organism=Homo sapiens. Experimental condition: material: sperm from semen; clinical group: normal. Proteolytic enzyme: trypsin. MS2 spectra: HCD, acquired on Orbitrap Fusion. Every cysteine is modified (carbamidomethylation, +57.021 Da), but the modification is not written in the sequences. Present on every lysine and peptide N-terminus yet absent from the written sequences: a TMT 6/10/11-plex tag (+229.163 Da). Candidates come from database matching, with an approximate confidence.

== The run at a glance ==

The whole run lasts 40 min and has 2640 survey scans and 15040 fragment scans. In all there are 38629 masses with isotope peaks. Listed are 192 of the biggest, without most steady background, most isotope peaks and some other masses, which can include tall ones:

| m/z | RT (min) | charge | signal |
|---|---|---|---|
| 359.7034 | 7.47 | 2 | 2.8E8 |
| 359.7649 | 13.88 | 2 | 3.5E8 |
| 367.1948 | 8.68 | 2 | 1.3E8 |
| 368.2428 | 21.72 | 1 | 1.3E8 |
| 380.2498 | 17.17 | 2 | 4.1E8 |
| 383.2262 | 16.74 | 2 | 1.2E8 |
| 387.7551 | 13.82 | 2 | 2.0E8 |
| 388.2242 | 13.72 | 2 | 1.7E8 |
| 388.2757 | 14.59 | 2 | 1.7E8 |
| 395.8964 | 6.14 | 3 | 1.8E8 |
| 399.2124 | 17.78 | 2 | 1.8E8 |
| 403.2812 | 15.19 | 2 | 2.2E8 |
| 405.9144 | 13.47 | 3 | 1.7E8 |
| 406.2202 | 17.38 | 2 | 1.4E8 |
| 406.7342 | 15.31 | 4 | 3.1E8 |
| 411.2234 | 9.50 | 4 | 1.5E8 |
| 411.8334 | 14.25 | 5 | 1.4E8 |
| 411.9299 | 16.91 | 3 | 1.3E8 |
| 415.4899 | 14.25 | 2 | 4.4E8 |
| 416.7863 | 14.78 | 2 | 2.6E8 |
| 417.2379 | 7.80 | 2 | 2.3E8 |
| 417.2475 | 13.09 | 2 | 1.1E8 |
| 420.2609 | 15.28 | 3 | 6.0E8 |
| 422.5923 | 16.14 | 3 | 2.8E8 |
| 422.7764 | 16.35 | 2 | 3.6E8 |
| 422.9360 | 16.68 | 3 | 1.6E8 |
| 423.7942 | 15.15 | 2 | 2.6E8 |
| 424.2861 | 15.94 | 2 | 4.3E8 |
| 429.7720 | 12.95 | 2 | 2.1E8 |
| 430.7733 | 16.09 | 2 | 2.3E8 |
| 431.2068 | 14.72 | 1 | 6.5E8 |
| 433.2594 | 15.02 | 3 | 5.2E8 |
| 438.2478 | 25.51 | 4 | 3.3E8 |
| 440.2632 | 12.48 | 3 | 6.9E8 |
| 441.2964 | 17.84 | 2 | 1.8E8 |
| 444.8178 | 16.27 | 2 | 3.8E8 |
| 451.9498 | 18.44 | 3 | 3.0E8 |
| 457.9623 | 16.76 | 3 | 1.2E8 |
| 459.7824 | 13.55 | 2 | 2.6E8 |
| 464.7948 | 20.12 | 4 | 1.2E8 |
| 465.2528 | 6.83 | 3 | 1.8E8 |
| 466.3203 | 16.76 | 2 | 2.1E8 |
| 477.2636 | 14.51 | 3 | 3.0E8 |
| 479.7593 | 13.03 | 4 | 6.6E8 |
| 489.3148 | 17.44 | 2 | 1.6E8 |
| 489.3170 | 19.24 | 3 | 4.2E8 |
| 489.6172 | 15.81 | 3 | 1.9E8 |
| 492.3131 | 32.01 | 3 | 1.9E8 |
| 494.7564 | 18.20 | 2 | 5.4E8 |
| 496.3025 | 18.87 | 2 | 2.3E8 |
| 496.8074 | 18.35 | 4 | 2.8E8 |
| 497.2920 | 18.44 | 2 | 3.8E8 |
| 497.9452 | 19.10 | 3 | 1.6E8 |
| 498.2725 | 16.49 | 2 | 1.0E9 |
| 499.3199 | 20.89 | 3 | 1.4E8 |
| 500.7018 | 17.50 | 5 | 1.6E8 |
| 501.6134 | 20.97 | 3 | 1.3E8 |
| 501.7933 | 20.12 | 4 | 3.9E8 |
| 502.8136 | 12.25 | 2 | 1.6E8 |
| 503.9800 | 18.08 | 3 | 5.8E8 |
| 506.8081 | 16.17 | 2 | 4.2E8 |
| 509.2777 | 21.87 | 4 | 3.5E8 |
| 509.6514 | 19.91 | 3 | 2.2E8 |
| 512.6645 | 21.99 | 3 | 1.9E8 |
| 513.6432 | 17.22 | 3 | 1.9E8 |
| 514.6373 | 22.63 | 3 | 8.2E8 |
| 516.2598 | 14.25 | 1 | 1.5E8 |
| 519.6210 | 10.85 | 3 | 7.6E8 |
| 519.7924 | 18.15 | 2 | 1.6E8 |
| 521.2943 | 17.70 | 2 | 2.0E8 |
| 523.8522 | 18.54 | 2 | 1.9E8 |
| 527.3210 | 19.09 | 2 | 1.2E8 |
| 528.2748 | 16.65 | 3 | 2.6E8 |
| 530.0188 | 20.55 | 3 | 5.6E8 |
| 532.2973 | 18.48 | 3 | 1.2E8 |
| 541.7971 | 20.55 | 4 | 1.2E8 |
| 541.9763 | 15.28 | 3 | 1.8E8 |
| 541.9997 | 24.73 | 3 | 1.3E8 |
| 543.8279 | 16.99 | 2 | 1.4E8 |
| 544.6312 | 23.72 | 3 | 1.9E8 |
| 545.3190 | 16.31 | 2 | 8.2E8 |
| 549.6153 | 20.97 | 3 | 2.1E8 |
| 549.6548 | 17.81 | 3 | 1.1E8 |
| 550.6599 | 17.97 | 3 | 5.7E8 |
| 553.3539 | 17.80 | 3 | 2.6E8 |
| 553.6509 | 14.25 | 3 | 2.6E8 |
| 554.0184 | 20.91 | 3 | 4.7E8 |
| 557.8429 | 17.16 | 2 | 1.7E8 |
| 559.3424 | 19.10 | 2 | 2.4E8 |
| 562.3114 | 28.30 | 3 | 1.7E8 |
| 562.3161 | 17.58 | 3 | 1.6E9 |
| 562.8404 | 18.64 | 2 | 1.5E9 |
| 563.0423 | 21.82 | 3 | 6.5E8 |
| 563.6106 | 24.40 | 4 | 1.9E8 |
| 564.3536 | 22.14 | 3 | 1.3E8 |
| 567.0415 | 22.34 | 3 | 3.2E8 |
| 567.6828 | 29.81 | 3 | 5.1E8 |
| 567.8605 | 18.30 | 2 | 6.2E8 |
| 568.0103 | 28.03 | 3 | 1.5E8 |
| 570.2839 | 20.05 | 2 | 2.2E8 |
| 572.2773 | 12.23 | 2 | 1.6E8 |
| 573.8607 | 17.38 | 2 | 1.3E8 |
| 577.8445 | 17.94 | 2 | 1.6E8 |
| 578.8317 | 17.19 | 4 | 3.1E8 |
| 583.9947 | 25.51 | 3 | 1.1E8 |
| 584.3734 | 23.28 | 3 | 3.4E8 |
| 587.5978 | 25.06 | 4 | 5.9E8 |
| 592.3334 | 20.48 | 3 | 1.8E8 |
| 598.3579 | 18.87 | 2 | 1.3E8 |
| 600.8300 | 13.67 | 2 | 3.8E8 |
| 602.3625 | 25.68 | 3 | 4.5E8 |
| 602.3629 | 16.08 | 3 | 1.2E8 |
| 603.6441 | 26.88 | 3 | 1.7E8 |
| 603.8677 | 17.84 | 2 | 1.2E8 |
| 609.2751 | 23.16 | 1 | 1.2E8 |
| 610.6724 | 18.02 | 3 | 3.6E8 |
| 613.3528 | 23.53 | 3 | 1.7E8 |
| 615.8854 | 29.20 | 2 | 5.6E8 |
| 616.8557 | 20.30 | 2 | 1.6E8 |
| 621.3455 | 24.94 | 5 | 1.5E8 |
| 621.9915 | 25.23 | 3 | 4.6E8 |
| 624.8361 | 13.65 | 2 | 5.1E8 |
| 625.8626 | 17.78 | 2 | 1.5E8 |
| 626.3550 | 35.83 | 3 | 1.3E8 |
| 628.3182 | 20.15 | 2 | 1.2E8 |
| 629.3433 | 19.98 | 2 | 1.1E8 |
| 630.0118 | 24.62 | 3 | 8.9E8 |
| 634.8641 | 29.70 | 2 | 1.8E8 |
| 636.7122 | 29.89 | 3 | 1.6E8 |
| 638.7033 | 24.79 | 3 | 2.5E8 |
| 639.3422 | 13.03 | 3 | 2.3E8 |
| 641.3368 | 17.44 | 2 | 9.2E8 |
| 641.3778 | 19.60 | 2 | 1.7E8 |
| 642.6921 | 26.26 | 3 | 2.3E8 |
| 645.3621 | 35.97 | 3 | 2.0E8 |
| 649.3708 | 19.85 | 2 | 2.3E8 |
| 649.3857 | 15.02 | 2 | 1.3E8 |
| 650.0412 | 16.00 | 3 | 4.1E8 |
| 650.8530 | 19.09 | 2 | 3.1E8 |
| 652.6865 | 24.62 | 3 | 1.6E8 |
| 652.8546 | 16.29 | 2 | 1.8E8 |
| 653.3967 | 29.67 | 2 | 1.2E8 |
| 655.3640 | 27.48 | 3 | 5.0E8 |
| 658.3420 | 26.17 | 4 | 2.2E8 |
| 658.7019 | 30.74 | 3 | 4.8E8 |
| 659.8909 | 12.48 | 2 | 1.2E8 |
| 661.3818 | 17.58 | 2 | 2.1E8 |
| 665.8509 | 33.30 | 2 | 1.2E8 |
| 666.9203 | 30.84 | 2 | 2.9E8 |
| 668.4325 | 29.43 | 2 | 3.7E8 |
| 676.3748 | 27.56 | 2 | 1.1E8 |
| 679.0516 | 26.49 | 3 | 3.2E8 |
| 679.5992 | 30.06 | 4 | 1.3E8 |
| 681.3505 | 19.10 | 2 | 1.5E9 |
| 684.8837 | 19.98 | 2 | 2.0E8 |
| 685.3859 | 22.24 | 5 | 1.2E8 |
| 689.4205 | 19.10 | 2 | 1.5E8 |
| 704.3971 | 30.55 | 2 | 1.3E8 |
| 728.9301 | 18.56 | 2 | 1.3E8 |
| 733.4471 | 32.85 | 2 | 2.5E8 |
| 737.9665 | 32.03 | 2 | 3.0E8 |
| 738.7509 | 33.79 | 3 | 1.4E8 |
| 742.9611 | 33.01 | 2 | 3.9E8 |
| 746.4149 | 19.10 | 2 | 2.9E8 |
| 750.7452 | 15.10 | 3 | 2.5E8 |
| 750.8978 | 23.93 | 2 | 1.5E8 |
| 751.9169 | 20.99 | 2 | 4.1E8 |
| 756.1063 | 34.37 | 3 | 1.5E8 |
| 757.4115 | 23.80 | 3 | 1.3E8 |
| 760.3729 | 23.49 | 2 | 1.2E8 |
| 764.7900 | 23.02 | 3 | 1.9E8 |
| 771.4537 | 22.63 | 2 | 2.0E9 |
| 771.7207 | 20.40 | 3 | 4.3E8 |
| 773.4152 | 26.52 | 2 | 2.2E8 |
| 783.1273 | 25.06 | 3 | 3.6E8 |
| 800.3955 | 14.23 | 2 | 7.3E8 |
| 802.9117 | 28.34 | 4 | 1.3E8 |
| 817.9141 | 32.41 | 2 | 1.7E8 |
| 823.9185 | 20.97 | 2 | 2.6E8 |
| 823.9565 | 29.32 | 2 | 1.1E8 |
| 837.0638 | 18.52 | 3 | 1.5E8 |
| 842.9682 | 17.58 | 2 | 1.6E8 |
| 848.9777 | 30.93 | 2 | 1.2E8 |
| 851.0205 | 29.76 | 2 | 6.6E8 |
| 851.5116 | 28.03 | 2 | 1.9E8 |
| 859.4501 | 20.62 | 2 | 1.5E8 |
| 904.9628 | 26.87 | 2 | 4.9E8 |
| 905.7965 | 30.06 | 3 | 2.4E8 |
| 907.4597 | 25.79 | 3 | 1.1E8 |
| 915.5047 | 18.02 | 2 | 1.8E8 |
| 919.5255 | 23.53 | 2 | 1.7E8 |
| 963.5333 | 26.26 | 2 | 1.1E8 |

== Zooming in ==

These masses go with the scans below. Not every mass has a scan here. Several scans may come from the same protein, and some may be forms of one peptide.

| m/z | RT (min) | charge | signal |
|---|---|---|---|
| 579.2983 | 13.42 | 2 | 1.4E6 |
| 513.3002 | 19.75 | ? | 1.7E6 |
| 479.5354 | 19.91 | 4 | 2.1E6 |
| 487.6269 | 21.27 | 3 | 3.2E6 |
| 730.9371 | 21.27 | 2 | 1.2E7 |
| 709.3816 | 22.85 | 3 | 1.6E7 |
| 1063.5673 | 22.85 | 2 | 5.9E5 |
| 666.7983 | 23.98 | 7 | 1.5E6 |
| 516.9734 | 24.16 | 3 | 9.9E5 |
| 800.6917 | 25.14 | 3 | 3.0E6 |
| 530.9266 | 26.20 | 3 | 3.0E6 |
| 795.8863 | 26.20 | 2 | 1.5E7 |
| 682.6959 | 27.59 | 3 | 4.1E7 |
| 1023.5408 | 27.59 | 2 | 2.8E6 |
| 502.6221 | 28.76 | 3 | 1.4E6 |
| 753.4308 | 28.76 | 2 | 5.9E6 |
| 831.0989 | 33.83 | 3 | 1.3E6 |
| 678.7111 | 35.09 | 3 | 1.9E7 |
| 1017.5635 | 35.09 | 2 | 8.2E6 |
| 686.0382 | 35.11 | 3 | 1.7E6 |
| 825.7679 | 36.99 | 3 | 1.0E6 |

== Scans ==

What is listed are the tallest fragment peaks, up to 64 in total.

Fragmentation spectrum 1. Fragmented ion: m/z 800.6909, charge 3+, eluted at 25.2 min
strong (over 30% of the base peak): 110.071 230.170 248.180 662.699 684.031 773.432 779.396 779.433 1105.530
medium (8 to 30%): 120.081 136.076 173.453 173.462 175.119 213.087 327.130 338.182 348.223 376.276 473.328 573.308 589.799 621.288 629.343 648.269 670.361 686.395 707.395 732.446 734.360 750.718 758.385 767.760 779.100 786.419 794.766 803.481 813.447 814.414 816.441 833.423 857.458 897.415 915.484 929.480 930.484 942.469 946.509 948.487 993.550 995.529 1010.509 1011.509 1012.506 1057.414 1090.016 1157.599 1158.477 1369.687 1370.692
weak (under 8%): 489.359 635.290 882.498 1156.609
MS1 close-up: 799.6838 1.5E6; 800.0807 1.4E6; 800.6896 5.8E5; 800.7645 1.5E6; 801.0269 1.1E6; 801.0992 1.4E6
Putative peptide: GSSCFECTHYQSFLEYR - 0.99
From: Catechol O-methyltransferase (COMT, P21964)
Peaks accounted for:
230.170	whole tag
110.071	imm(H)
1105.530	y8
136.076	imm(Y)
175.119	y1
942.469	y7
338.182	y2
120.081	imm(F)
621.288	b4
1158.477	b8
814.414	y6
648.269	b9^2
1057.414	b7

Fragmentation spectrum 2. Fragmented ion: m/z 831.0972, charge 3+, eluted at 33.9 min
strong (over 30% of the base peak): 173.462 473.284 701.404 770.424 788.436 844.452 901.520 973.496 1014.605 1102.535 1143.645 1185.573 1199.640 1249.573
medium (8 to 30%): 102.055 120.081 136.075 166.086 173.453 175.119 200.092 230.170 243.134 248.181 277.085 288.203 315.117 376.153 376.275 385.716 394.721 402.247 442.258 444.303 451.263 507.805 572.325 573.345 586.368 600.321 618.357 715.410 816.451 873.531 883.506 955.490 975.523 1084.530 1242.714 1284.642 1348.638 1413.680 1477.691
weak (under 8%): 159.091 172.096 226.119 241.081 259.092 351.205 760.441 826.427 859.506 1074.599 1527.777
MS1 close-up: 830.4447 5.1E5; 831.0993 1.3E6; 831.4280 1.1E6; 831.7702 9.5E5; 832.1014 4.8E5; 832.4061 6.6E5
Putative peptide: TIEQSLLEVM(ox)EEEELANLR - 0.99
From: Radial spoke head protein 3 homolog (RSPH3, Q86UC2)
Peaks accounted for:
901.520	b6
1143.645	b8
788.436	b5
1102.535	y9
1014.605	b7
1185.573	y10-CH4SO
770.424	b5-H2O
973.496	y8
844.452	y7
701.404	b4
1249.573	y10
473.284	y4
573.345	b3
1242.714	b9
715.410	y6
1284.642	y11-CH4SO
586.368	y5
402.247	y3
243.134	int IE
175.119	y1
883.506	b6-H2O
230.170	whole tag
1084.530	y9-H2O
1413.680	y12-CH4SO
288.203	y2
277.085	int M(ox)E
1348.638	y11
955.490	y8-H2O
444.303	b2
1477.691	y12
376.153	int EVM(ox)
102.055	imm(E)
760.441	a5
259.092	int EE
241.081	int EE-H2O

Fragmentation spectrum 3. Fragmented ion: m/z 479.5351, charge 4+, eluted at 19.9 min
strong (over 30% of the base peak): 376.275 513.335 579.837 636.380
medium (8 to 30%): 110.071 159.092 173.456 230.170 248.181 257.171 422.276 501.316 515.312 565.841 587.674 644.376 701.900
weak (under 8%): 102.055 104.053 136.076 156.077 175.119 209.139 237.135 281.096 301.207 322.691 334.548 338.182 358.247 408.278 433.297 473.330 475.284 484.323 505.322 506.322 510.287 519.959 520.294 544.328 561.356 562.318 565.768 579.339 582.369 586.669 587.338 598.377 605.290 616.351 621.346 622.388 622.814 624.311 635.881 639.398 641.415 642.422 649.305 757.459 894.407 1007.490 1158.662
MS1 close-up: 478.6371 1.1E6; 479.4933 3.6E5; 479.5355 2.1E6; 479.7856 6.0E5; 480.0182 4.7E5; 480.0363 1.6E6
Putative peptide: KQQWEIMHK - 0.99
From: Radial spoke head protein 3 homolog (RSPH3, Q86UC2)
Peaks accounted for:
579.837	b5^2
376.275	y1
513.335	y2
636.380	b6^2
257.171	y2^2
110.071	imm(H)
422.276	b3^2
515.312	b4^2
230.170	whole tag
644.376	y3
701.900	b7^2
159.092	imm(W)
104.053	imm(M)
322.691	y3^2
358.247	b2^2
757.459	y4
102.055	imm(E)
1158.662	b5

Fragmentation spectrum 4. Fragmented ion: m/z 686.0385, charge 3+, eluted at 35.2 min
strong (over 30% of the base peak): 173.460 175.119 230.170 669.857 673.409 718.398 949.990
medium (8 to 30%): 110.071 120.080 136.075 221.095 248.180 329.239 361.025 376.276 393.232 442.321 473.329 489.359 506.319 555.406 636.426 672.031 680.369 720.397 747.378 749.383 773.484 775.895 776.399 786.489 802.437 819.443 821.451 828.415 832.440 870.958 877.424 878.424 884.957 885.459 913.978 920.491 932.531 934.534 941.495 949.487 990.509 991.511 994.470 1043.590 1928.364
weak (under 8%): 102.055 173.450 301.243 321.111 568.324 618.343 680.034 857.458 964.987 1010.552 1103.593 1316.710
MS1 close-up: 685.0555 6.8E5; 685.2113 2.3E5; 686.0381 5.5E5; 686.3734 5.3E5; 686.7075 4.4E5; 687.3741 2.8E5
Putative peptide: YLPDTLLLEECGLLR with a sodium ion in place of a proton (+21.982 Da); the site is not settled - 0.90
From: Catechol O-methyltransferase (COMT, P21964)
Peaks accounted for:
718.398	b4
669.857	y11^2
175.119	y1
230.170	whole tag
506.319	b2
819.443	b5
776.399	y13^2 iso1
136.075	imm(Y)
393.232	b1
932.531	b6
680.369	parent-NH3^3
994.470	y8-NH3
775.895	y13^2
832.440	y14^2
747.378	y6
618.343	y5
680.034	parent-H2O^3
102.055	imm(E)

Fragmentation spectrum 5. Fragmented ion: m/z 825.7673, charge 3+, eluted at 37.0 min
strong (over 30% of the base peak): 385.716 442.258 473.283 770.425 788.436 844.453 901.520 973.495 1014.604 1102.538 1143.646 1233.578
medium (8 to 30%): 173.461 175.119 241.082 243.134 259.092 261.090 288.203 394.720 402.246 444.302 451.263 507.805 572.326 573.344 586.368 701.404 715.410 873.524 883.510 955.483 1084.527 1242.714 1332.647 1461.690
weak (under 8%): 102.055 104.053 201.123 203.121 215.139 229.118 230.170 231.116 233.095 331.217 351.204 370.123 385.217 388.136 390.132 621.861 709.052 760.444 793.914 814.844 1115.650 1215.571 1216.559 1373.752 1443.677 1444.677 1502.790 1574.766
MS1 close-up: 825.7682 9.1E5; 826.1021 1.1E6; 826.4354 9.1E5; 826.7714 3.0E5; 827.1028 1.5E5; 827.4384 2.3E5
Compared with scan 2, this peptide measures about 15.99 Da lighter. Recurring here: scan 2's y2, y3, y4, y5, y6, y7, y8 and y9. Moved by the same mass: that scan's y10 to 1233.578, y11 to 1332.647, y12 to 1461.690.
Putative peptide: TIEQSLLEVMEEEELANLR - 0.99
From: Radial spoke head protein 3 homolog (RSPH3, Q86UC2)
Peaks accounted for:
901.520	b6
788.436	b5
1143.646	b8
1233.578	y10
1102.538	y9
973.495	y8
770.425	b5-H2O
844.453	y7
473.283	y4
1014.604	b7
586.368	y5
715.410	y6
1242.714	b9
402.246	y3
1332.647	y11
701.404	b4
243.134	int IE
175.119	y1
1461.690	y12
573.344	b3
883.510	b6-H2O
288.203	y2
259.092	int EE
1084.527	y9-H2O
873.524	a6
241.082	int EE-H2O
444.302	b2
261.090	int ME
955.483	y8-H2O
1373.752	b10
390.132	int MEE
203.121	int VM-CO
102.055	imm(E)
385.217	y3-NH3
1574.766	y13
230.170	whole tag
201.123	int SL
388.136	int EEE
104.053	imm(M)
1216.559	y10-NH3
370.123	int EEE-H2O
1444.677	y12-H2O iso1
1443.677	y12-H2O
231.116	int VM
331.217	b1
1115.650	a8
233.095	int ME-CO
229.118	int EV
760.444	a5
1215.571	y10-H2O
1502.790	b11
215.139	int IE-CO

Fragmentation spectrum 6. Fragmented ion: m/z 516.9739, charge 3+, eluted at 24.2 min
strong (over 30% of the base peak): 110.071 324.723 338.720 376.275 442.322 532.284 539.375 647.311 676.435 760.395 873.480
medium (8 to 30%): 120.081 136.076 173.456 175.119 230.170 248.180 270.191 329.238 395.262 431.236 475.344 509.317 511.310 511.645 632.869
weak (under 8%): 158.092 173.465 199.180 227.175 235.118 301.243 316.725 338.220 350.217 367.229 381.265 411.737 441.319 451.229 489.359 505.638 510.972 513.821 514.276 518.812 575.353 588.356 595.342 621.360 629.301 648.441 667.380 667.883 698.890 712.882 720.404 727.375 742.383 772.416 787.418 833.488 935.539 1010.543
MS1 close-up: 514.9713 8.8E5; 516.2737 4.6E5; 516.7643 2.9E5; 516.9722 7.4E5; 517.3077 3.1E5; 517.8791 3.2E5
Putative peptide: VLPHILDTGAAGR - 0.99
From: Protein disulfide-isomerase A6 (PDIA6, Q15084)
Peaks accounted for:
760.395	y8
338.720	b4^2
442.322	b2
532.284	y6
647.311	y7
676.435	b4
110.071	imm(H)
539.375	b3
873.480	y9
230.170	whole tag
431.236	y5
395.262	b5^2
175.119	y1
509.317	b7^2
329.238	b1
648.441	a4
158.092	y1-NH3
742.383	y8-H2O
510.972	parent-H2O^3
199.180	int IL-CO
629.301	y7-H2O
235.118	int PH
301.243	a1
1010.543	y10
227.175	int IL
588.356	b9^2
514.276	y6-H2O

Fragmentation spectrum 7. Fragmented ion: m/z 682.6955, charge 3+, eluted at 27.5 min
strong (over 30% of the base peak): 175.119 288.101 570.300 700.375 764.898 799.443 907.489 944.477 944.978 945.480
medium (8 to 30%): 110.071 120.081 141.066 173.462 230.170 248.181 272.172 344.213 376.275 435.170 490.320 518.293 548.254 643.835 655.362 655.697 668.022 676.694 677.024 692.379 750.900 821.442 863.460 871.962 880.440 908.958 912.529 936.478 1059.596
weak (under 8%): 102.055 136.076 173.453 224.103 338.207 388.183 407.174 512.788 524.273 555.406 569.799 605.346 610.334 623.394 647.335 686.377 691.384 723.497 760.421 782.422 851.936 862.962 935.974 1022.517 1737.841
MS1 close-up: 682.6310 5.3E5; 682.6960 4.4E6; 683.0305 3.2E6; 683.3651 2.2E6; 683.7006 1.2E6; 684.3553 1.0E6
Putative peptide: NCYKDFLEITER - 0.99
From: Sperm-associated microtubule inner protein 5 (SPMIP5, Q8WW14)
Peaks accounted for:
764.898	b8^2
570.300	b5^2
175.119	y1
907.489	y7
700.375	b7^2
230.170	whole tag
677.024	parent-NH3^3
936.478	b11^2
518.293	y4
643.835	b6^2
821.442	b9^2
871.962	b10^2
344.213	b1
676.694	parent-H2O^3
863.460	b10-H2O^2 iso1
120.081	imm(F)
512.788	b4^2
851.936	y11^2
647.335	y5
760.421	y6
1022.517	y8
862.962	b10-H2O^2
102.055	imm(E)
388.183	y3-NH3
136.076	imm(Y)

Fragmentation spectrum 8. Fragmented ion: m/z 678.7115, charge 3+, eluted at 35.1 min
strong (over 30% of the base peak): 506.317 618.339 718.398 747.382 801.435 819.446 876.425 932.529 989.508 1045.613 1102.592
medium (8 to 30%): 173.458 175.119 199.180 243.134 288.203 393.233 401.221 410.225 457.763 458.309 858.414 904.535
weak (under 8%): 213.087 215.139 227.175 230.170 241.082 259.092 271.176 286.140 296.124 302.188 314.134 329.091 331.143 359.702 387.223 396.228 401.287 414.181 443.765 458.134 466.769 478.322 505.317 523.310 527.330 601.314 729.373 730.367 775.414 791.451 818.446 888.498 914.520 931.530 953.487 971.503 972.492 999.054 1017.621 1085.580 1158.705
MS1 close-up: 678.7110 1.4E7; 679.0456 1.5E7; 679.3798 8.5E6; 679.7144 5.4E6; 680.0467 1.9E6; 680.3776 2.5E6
Relative to scan 4, the neutral mass is about 21.98 Da lighter. The peaks in common include that scan's b1, b2, b4, b5, b6, y1, y5 and y6.
Putative peptide: YLPDTLLLEECGLLR - 0.99
From: Catechol O-methyltransferase (COMT, P21964)
Peaks accounted for:
819.446	b5
876.425	y7
932.529	b6
989.508	y8
747.382	y6
506.317	b2
801.435	b5-H2O
718.398	b4
618.339	y5
1045.613	b7
1102.592	y9
175.119	y1
458.309	y4
393.233	b1
904.535	a6
858.414	y7-H2O
243.134	int LE
288.203	y2
199.180	int LL-CO
914.520	b6-H2O
296.124	int PDT-H2O
215.139	int TL
729.373	y6-H2O
478.322	a2
227.175	int LL
230.170	whole tag
331.143	int CGL
1158.705	b8
971.503	y8-H2O
791.451	a5
401.287	y3
213.087	int PD
271.176	y2-NH3
601.314	y5-NH3
1017.621	a7
314.134	int PDT
241.082	int EE-H2O
259.092	int EE

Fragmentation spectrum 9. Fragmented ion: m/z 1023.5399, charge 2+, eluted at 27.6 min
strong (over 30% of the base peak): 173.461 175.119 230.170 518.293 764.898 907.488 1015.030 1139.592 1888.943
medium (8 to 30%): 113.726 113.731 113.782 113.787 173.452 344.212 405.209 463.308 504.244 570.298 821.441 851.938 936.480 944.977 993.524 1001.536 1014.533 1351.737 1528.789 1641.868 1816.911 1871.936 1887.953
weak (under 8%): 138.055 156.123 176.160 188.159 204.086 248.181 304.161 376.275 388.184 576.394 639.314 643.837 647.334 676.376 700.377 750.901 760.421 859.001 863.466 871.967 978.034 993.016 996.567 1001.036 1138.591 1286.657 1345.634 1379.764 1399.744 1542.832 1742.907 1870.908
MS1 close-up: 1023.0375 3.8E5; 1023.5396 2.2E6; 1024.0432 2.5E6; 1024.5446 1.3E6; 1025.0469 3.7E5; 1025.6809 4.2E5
The same neutral mass as scan 7, in a different charge state and at about the same time. Recurring here: scan 7's b10^2, b11^2, y1, y4, y5, y6, y7 and y11^2.
Putative peptide: NCYKDFLEITER - 0.99
From: Sperm-associated microtubule inner protein 5 (SPMIP5, Q8WW14)
Peaks accounted for:
1015.030	parent-NH3^2
907.488	y7
1139.592	b5
175.119	y1
230.170	whole tag
764.898	b8^2
518.293	y4
1014.533	parent-H2O^2
1528.789	b8
821.441	b9^2
936.480	b11^2
851.938	y11^2
344.212	b1
405.209	y3
1641.868	b9
504.244	b2
1286.657	b6
1399.744	b7
643.837	b6^2
871.967	b10^2
1742.907	b10
700.377	b7^2
1379.764	y9
760.421	y6
639.314	a3
304.161	y2
647.334	y5
388.184	y3-NH3
1542.832	y10

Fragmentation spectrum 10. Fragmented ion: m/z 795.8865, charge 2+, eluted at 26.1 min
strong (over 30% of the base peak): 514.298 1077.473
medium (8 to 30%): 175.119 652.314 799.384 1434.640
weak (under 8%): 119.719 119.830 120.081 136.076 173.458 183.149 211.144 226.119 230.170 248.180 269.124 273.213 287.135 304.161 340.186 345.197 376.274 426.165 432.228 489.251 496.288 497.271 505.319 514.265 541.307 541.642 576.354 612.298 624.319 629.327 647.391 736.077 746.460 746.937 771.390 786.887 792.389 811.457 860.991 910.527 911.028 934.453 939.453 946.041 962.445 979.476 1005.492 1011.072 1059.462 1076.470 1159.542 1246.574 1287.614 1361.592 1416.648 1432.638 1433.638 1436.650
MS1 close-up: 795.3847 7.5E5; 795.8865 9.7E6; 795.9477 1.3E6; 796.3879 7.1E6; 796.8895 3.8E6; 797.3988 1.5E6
Putative peptide: DSGYFYDPIER - 0.99
From: Radial spoke head protein 3 homolog (RSPH3, Q86UC2)
Peaks accounted for:
514.298	y4
1077.473	b7
175.119	y1
799.384	b5
652.314	b4
345.197	b1
1246.574	y10
497.271	y4-NH3
962.445	b6
230.170	whole tag
624.319	a4
489.251	b3
432.228	b2
183.149	int PI-CO
771.390	a5
287.135	y2-NH3
340.186	int PIE
1416.648	b10
934.453	a6
1159.542	y9
304.161	y2
211.144	int PI
1287.614	b9
1059.462	b7-H2O
136.076	imm(Y)
939.453	y7
496.288	y4-H2O
426.165	int FYD
792.389	y6
629.327	y5
786.887	parent-H2O^2
612.298	y5-NH3
120.081	imm(F)

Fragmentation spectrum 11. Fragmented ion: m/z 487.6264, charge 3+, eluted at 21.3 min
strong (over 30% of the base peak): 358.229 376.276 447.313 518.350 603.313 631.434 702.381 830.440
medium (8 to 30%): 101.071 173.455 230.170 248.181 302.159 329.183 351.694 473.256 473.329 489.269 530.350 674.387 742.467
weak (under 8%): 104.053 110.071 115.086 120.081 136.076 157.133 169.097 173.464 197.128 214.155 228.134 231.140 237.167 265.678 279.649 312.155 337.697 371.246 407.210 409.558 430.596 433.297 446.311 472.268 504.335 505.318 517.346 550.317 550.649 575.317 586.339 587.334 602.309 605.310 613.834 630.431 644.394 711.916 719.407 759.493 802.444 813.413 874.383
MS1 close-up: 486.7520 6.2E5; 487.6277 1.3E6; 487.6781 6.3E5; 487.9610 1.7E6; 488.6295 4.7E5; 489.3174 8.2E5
Putative peptide: QMNVQLAAK - 0.99
From: Voltage-gated hydrogen channel 1 (HVCN1, Q96D96)
Peaks accounted for:
603.313	b3
518.350	y3
447.313	y2
830.440	b5
376.276	y1
631.434	y4
702.381	b4
358.229	b1
489.269	b2
230.170	whole tag
674.387	a4
101.071	imm(Q)
742.467	y5-NH3
759.493	y5
802.444	a5
575.317	a3
104.053	imm(M)
228.134	int VQ
813.413	b5-NH3

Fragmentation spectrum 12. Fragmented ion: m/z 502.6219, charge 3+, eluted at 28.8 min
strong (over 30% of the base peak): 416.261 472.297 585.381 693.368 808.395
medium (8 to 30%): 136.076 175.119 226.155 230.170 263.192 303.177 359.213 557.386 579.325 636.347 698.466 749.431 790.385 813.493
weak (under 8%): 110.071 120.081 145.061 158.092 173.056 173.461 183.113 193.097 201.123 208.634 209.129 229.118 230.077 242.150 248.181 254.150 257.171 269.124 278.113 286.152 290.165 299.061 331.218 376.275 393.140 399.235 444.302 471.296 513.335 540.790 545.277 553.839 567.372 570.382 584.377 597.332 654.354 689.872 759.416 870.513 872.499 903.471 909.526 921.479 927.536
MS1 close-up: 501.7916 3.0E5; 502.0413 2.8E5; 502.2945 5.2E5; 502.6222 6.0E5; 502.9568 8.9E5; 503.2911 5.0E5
Putative peptide: ELLLDGGYLQR - 0.99
From: Radial spoke head protein 3 homolog (RSPH3, Q86UC2)
Peaks accounted for:
585.381	b3
472.297	b2
808.395	y7
693.368	y6
416.261	y3
636.347	y5
136.076	imm(Y)
698.466	b4
359.213	b1
579.325	y4
175.119	y1
303.177	y2
790.385	y7-H2O
230.170	whole tag
557.386	a3
813.493	b5
927.536	b7
921.479	y8
444.302	a2
229.118	int LD
903.471	y8-H2O
286.152	y2-NH3
909.526	b7-H2O
173.056	int DG
399.235	y3-NH3
290.165	y4^2
278.113	int GGY
870.513	b6
230.077	int DGG
242.150	int LQ
145.061	int DG-CO
158.092	y1-NH3
393.140	int DGGY
567.372	b3-H2O
331.218	a1
201.123	int LD-CO
208.634	y3^2

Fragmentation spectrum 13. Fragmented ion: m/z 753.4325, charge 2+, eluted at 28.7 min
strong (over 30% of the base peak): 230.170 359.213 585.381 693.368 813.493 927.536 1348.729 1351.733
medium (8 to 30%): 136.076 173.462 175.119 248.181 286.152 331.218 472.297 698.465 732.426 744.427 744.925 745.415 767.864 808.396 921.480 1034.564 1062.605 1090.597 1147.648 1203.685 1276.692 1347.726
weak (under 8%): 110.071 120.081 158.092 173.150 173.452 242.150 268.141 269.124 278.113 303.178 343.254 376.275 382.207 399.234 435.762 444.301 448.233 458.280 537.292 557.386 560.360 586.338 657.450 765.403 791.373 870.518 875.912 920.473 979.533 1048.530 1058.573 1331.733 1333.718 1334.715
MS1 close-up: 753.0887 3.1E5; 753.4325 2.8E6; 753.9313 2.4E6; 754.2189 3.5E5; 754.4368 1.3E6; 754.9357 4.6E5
The same neutral mass as scan 12, at another charge and at about the same time. Shared peaks include scan 12's b5, b6, b7, y1, y2, y6, y7 and y8.
Putative peptide: ELLLDGGYLQR - 0.99
From: Radial spoke head protein 3 homolog (RSPH3, Q86UC2)
Peaks accounted for:
693.368	y6
813.493	b5
359.213	b1
927.536	b7
230.170	whole tag
585.381	b3
175.119	y1
1090.597	b8
1147.648	y10
472.297	b2
921.480	y8
1034.564	y9
136.076	imm(Y)
808.396	y7
698.465	b4
1203.685	b9
331.218	a1
744.925	parent-H2O^2 iso1
286.152	y2-NH3
744.427	parent-H2O^2
1062.605	a8
399.234	y3-NH3
444.301	a2
1331.733	b10
870.518	b6
557.386	a3
158.092	y1-NH3
278.113	int GGY
303.178	y2
791.373	y7-NH3
242.150	int LQ

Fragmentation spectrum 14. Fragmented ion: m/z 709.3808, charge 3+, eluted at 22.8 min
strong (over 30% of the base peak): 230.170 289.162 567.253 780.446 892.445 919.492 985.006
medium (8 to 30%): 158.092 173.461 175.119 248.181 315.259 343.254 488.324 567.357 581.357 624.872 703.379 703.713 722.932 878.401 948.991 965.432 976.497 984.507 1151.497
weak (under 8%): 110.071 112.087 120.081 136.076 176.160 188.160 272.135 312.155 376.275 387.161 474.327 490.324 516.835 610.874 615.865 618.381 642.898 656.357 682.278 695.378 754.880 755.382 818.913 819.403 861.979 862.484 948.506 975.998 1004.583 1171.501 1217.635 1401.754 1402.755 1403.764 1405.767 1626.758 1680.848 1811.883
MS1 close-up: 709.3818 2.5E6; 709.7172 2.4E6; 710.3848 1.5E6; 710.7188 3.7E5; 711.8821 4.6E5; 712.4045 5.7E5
Putative peptide: IFQKGESPVDYDGGR - 0.99
From: Protein disulfide-isomerase A6 (PDIA6, Q15084)
Peaks accounted for:
289.162	y3
780.446	b10^2
567.253	y5
919.492	b12^2
230.170	whole tag
892.445	y14^2
581.357	b6^2
624.872	b7^2
343.254	b1
878.401	y8
703.713	parent-NH3^3
315.259	a1
965.432	y9
175.119	y1
722.932	b9^2
1151.497	y11
158.092	y1-NH3
488.324	b4^2
703.379	parent-H2O^3
272.135	y3-NH3
490.324	b2
755.382	y12^2 iso1
618.381	b3
754.880	y12^2
682.278	y6
818.913	y13^2
136.076	imm(Y)
516.835	b5^2
120.081	imm(F)
312.155	int PVD
387.161	y4-NH3
862.484	b11^2 iso1
615.865	b7-H2O^2
112.087	imm(R-NH3)
861.979	b11^2

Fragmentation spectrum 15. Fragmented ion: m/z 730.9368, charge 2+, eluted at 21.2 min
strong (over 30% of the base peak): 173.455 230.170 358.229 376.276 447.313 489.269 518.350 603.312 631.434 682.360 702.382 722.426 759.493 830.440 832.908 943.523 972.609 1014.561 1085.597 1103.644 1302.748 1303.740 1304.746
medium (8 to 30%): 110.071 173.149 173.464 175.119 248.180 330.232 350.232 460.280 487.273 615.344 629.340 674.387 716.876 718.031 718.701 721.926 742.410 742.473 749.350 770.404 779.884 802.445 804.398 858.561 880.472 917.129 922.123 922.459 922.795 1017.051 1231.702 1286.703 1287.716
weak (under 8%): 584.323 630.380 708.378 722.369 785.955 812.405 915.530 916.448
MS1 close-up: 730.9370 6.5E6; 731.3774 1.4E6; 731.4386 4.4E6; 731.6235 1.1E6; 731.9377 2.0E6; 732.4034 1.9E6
The same neutral mass as scan 11, at another charge and at about the same time. The peaks in common include that scan's b3, b4, b5, y1, y2, y3, y4 and y5.
Putative peptide: QMNVQLAAK - 0.99
From: Voltage-gated hydrogen channel 1 (HVCN1, Q96D96)
Peaks accounted for:
230.170	whole tag
722.426	parent-NH3^2
358.229	b1
830.440	b5
759.493	y5
603.312	b3
1103.644	y8
447.313	y2
376.276	y1
943.523	b6
631.434	y4
1014.561	b7
702.382	b4
518.350	y3
489.269	b2
1085.597	b8
972.609	y7
330.232	a1
858.561	y6
674.387	a4
721.926	parent-H2O^2
802.445	a5
742.473	y5-NH3
915.530	a6

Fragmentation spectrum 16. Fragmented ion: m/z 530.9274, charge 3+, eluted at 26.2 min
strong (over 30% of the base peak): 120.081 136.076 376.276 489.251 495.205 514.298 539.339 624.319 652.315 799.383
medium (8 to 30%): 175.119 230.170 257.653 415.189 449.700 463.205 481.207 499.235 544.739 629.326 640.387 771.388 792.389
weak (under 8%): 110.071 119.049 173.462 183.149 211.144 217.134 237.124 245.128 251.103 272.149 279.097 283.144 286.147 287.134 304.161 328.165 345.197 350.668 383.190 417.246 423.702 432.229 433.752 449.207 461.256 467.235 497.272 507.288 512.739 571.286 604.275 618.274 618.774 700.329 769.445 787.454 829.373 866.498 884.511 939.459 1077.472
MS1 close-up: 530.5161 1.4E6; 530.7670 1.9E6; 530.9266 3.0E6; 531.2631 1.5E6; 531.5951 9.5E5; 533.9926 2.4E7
The same neutral mass as scan 10, in a different charge state and at about the same time. Shared peaks include that scan's b5, b7, y1, y2, y4, y5, y6 and y7.
Putative peptide: DSGYFYDPIER - 0.99
From: Radial spoke head protein 3 homolog (RSPH3, Q86UC2)
Peaks accounted for:
514.298	y4
652.315	b4
120.081	imm(F)
136.076	imm(Y)
799.383	b5
489.251	b3
624.319	a4
629.326	y5
792.389	y6
771.388	a5
257.653	y4^2
175.119	y1
230.170	whole tag
417.246	y3
279.097	int YD
497.272	y4-NH3
304.161	y2
183.149	int PI-CO
1077.472	b7
939.459	y7
345.197	b1
432.229	b2
287.134	y2-NH3
461.256	a3
251.103	int YD-CO
211.144	int PI

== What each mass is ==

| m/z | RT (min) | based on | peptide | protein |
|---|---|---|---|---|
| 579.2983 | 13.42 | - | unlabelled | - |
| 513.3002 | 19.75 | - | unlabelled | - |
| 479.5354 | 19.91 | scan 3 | KQQWEIMHK | RSPH3 |
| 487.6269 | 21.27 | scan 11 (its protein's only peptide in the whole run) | QMNVQLAAK | HVCN1 (rests on one peptide) |
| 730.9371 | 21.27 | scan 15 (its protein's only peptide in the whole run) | QMNVQLAAK | HVCN1 (rests on one peptide) |
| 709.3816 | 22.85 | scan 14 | IFQKGESPVDYDGGR | PDIA6 |
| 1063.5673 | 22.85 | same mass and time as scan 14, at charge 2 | IFQKGESPVDYDGGR | PDIA6 |
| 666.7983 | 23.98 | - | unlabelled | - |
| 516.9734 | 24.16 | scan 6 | VLPHILDTGAAGR | PDIA6 |
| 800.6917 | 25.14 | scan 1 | GSSCFECTHYQSFLEYR | COMT |
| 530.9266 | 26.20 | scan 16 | DSGYFYDPIER | RSPH3 |
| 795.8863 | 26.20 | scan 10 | DSGYFYDPIER | RSPH3 |
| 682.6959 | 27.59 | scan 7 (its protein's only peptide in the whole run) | NCYKDFLEITER | SPMIP5 (rests on one peptide) |
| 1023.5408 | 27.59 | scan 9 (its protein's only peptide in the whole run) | NCYKDFLEITER | SPMIP5 (rests on one peptide) |
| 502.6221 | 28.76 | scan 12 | ELLLDGGYLQR | RSPH3 |
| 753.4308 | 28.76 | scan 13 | ELLLDGGYLQR | RSPH3 |
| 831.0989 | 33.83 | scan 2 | TIEQSLLEVM(ox)EEEELANLR | RSPH3 |
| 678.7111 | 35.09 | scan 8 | YLPDTLLLEECGLLR | COMT |
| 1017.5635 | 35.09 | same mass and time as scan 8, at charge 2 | YLPDTLLLEECGLLR | COMT |
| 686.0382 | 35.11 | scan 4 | YLPDTLLLEECGLLR with a sodium ion in place of a proton (+21.982 Da) (unlocalised) | COMT |
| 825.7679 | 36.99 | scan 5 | TIEQSLLEVMEEEELANLR | RSPH3 |

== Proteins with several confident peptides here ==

- Scans 1, 4 and 8: 2 peptides of Catechol O-methyltransferase (COMT, P21964). These scans cover residues 197-211 and 235-251 of its 271 residues.
- Scans 2, 3, 5, 10, 12, 13 and 16: 4 peptides of Radial spoke head protein 3 homolog (RSPH3, Q86UC2). These scans cover residues 325-343, 379-387, 418-428 and 512-522 of its 560 residues.
- Scans 6 and 14: 2 peptides of Protein disulfide-isomerase A6 (PDIA6, Q15084). These scans cover residues 242-256 and 301-313 of its 440 residues.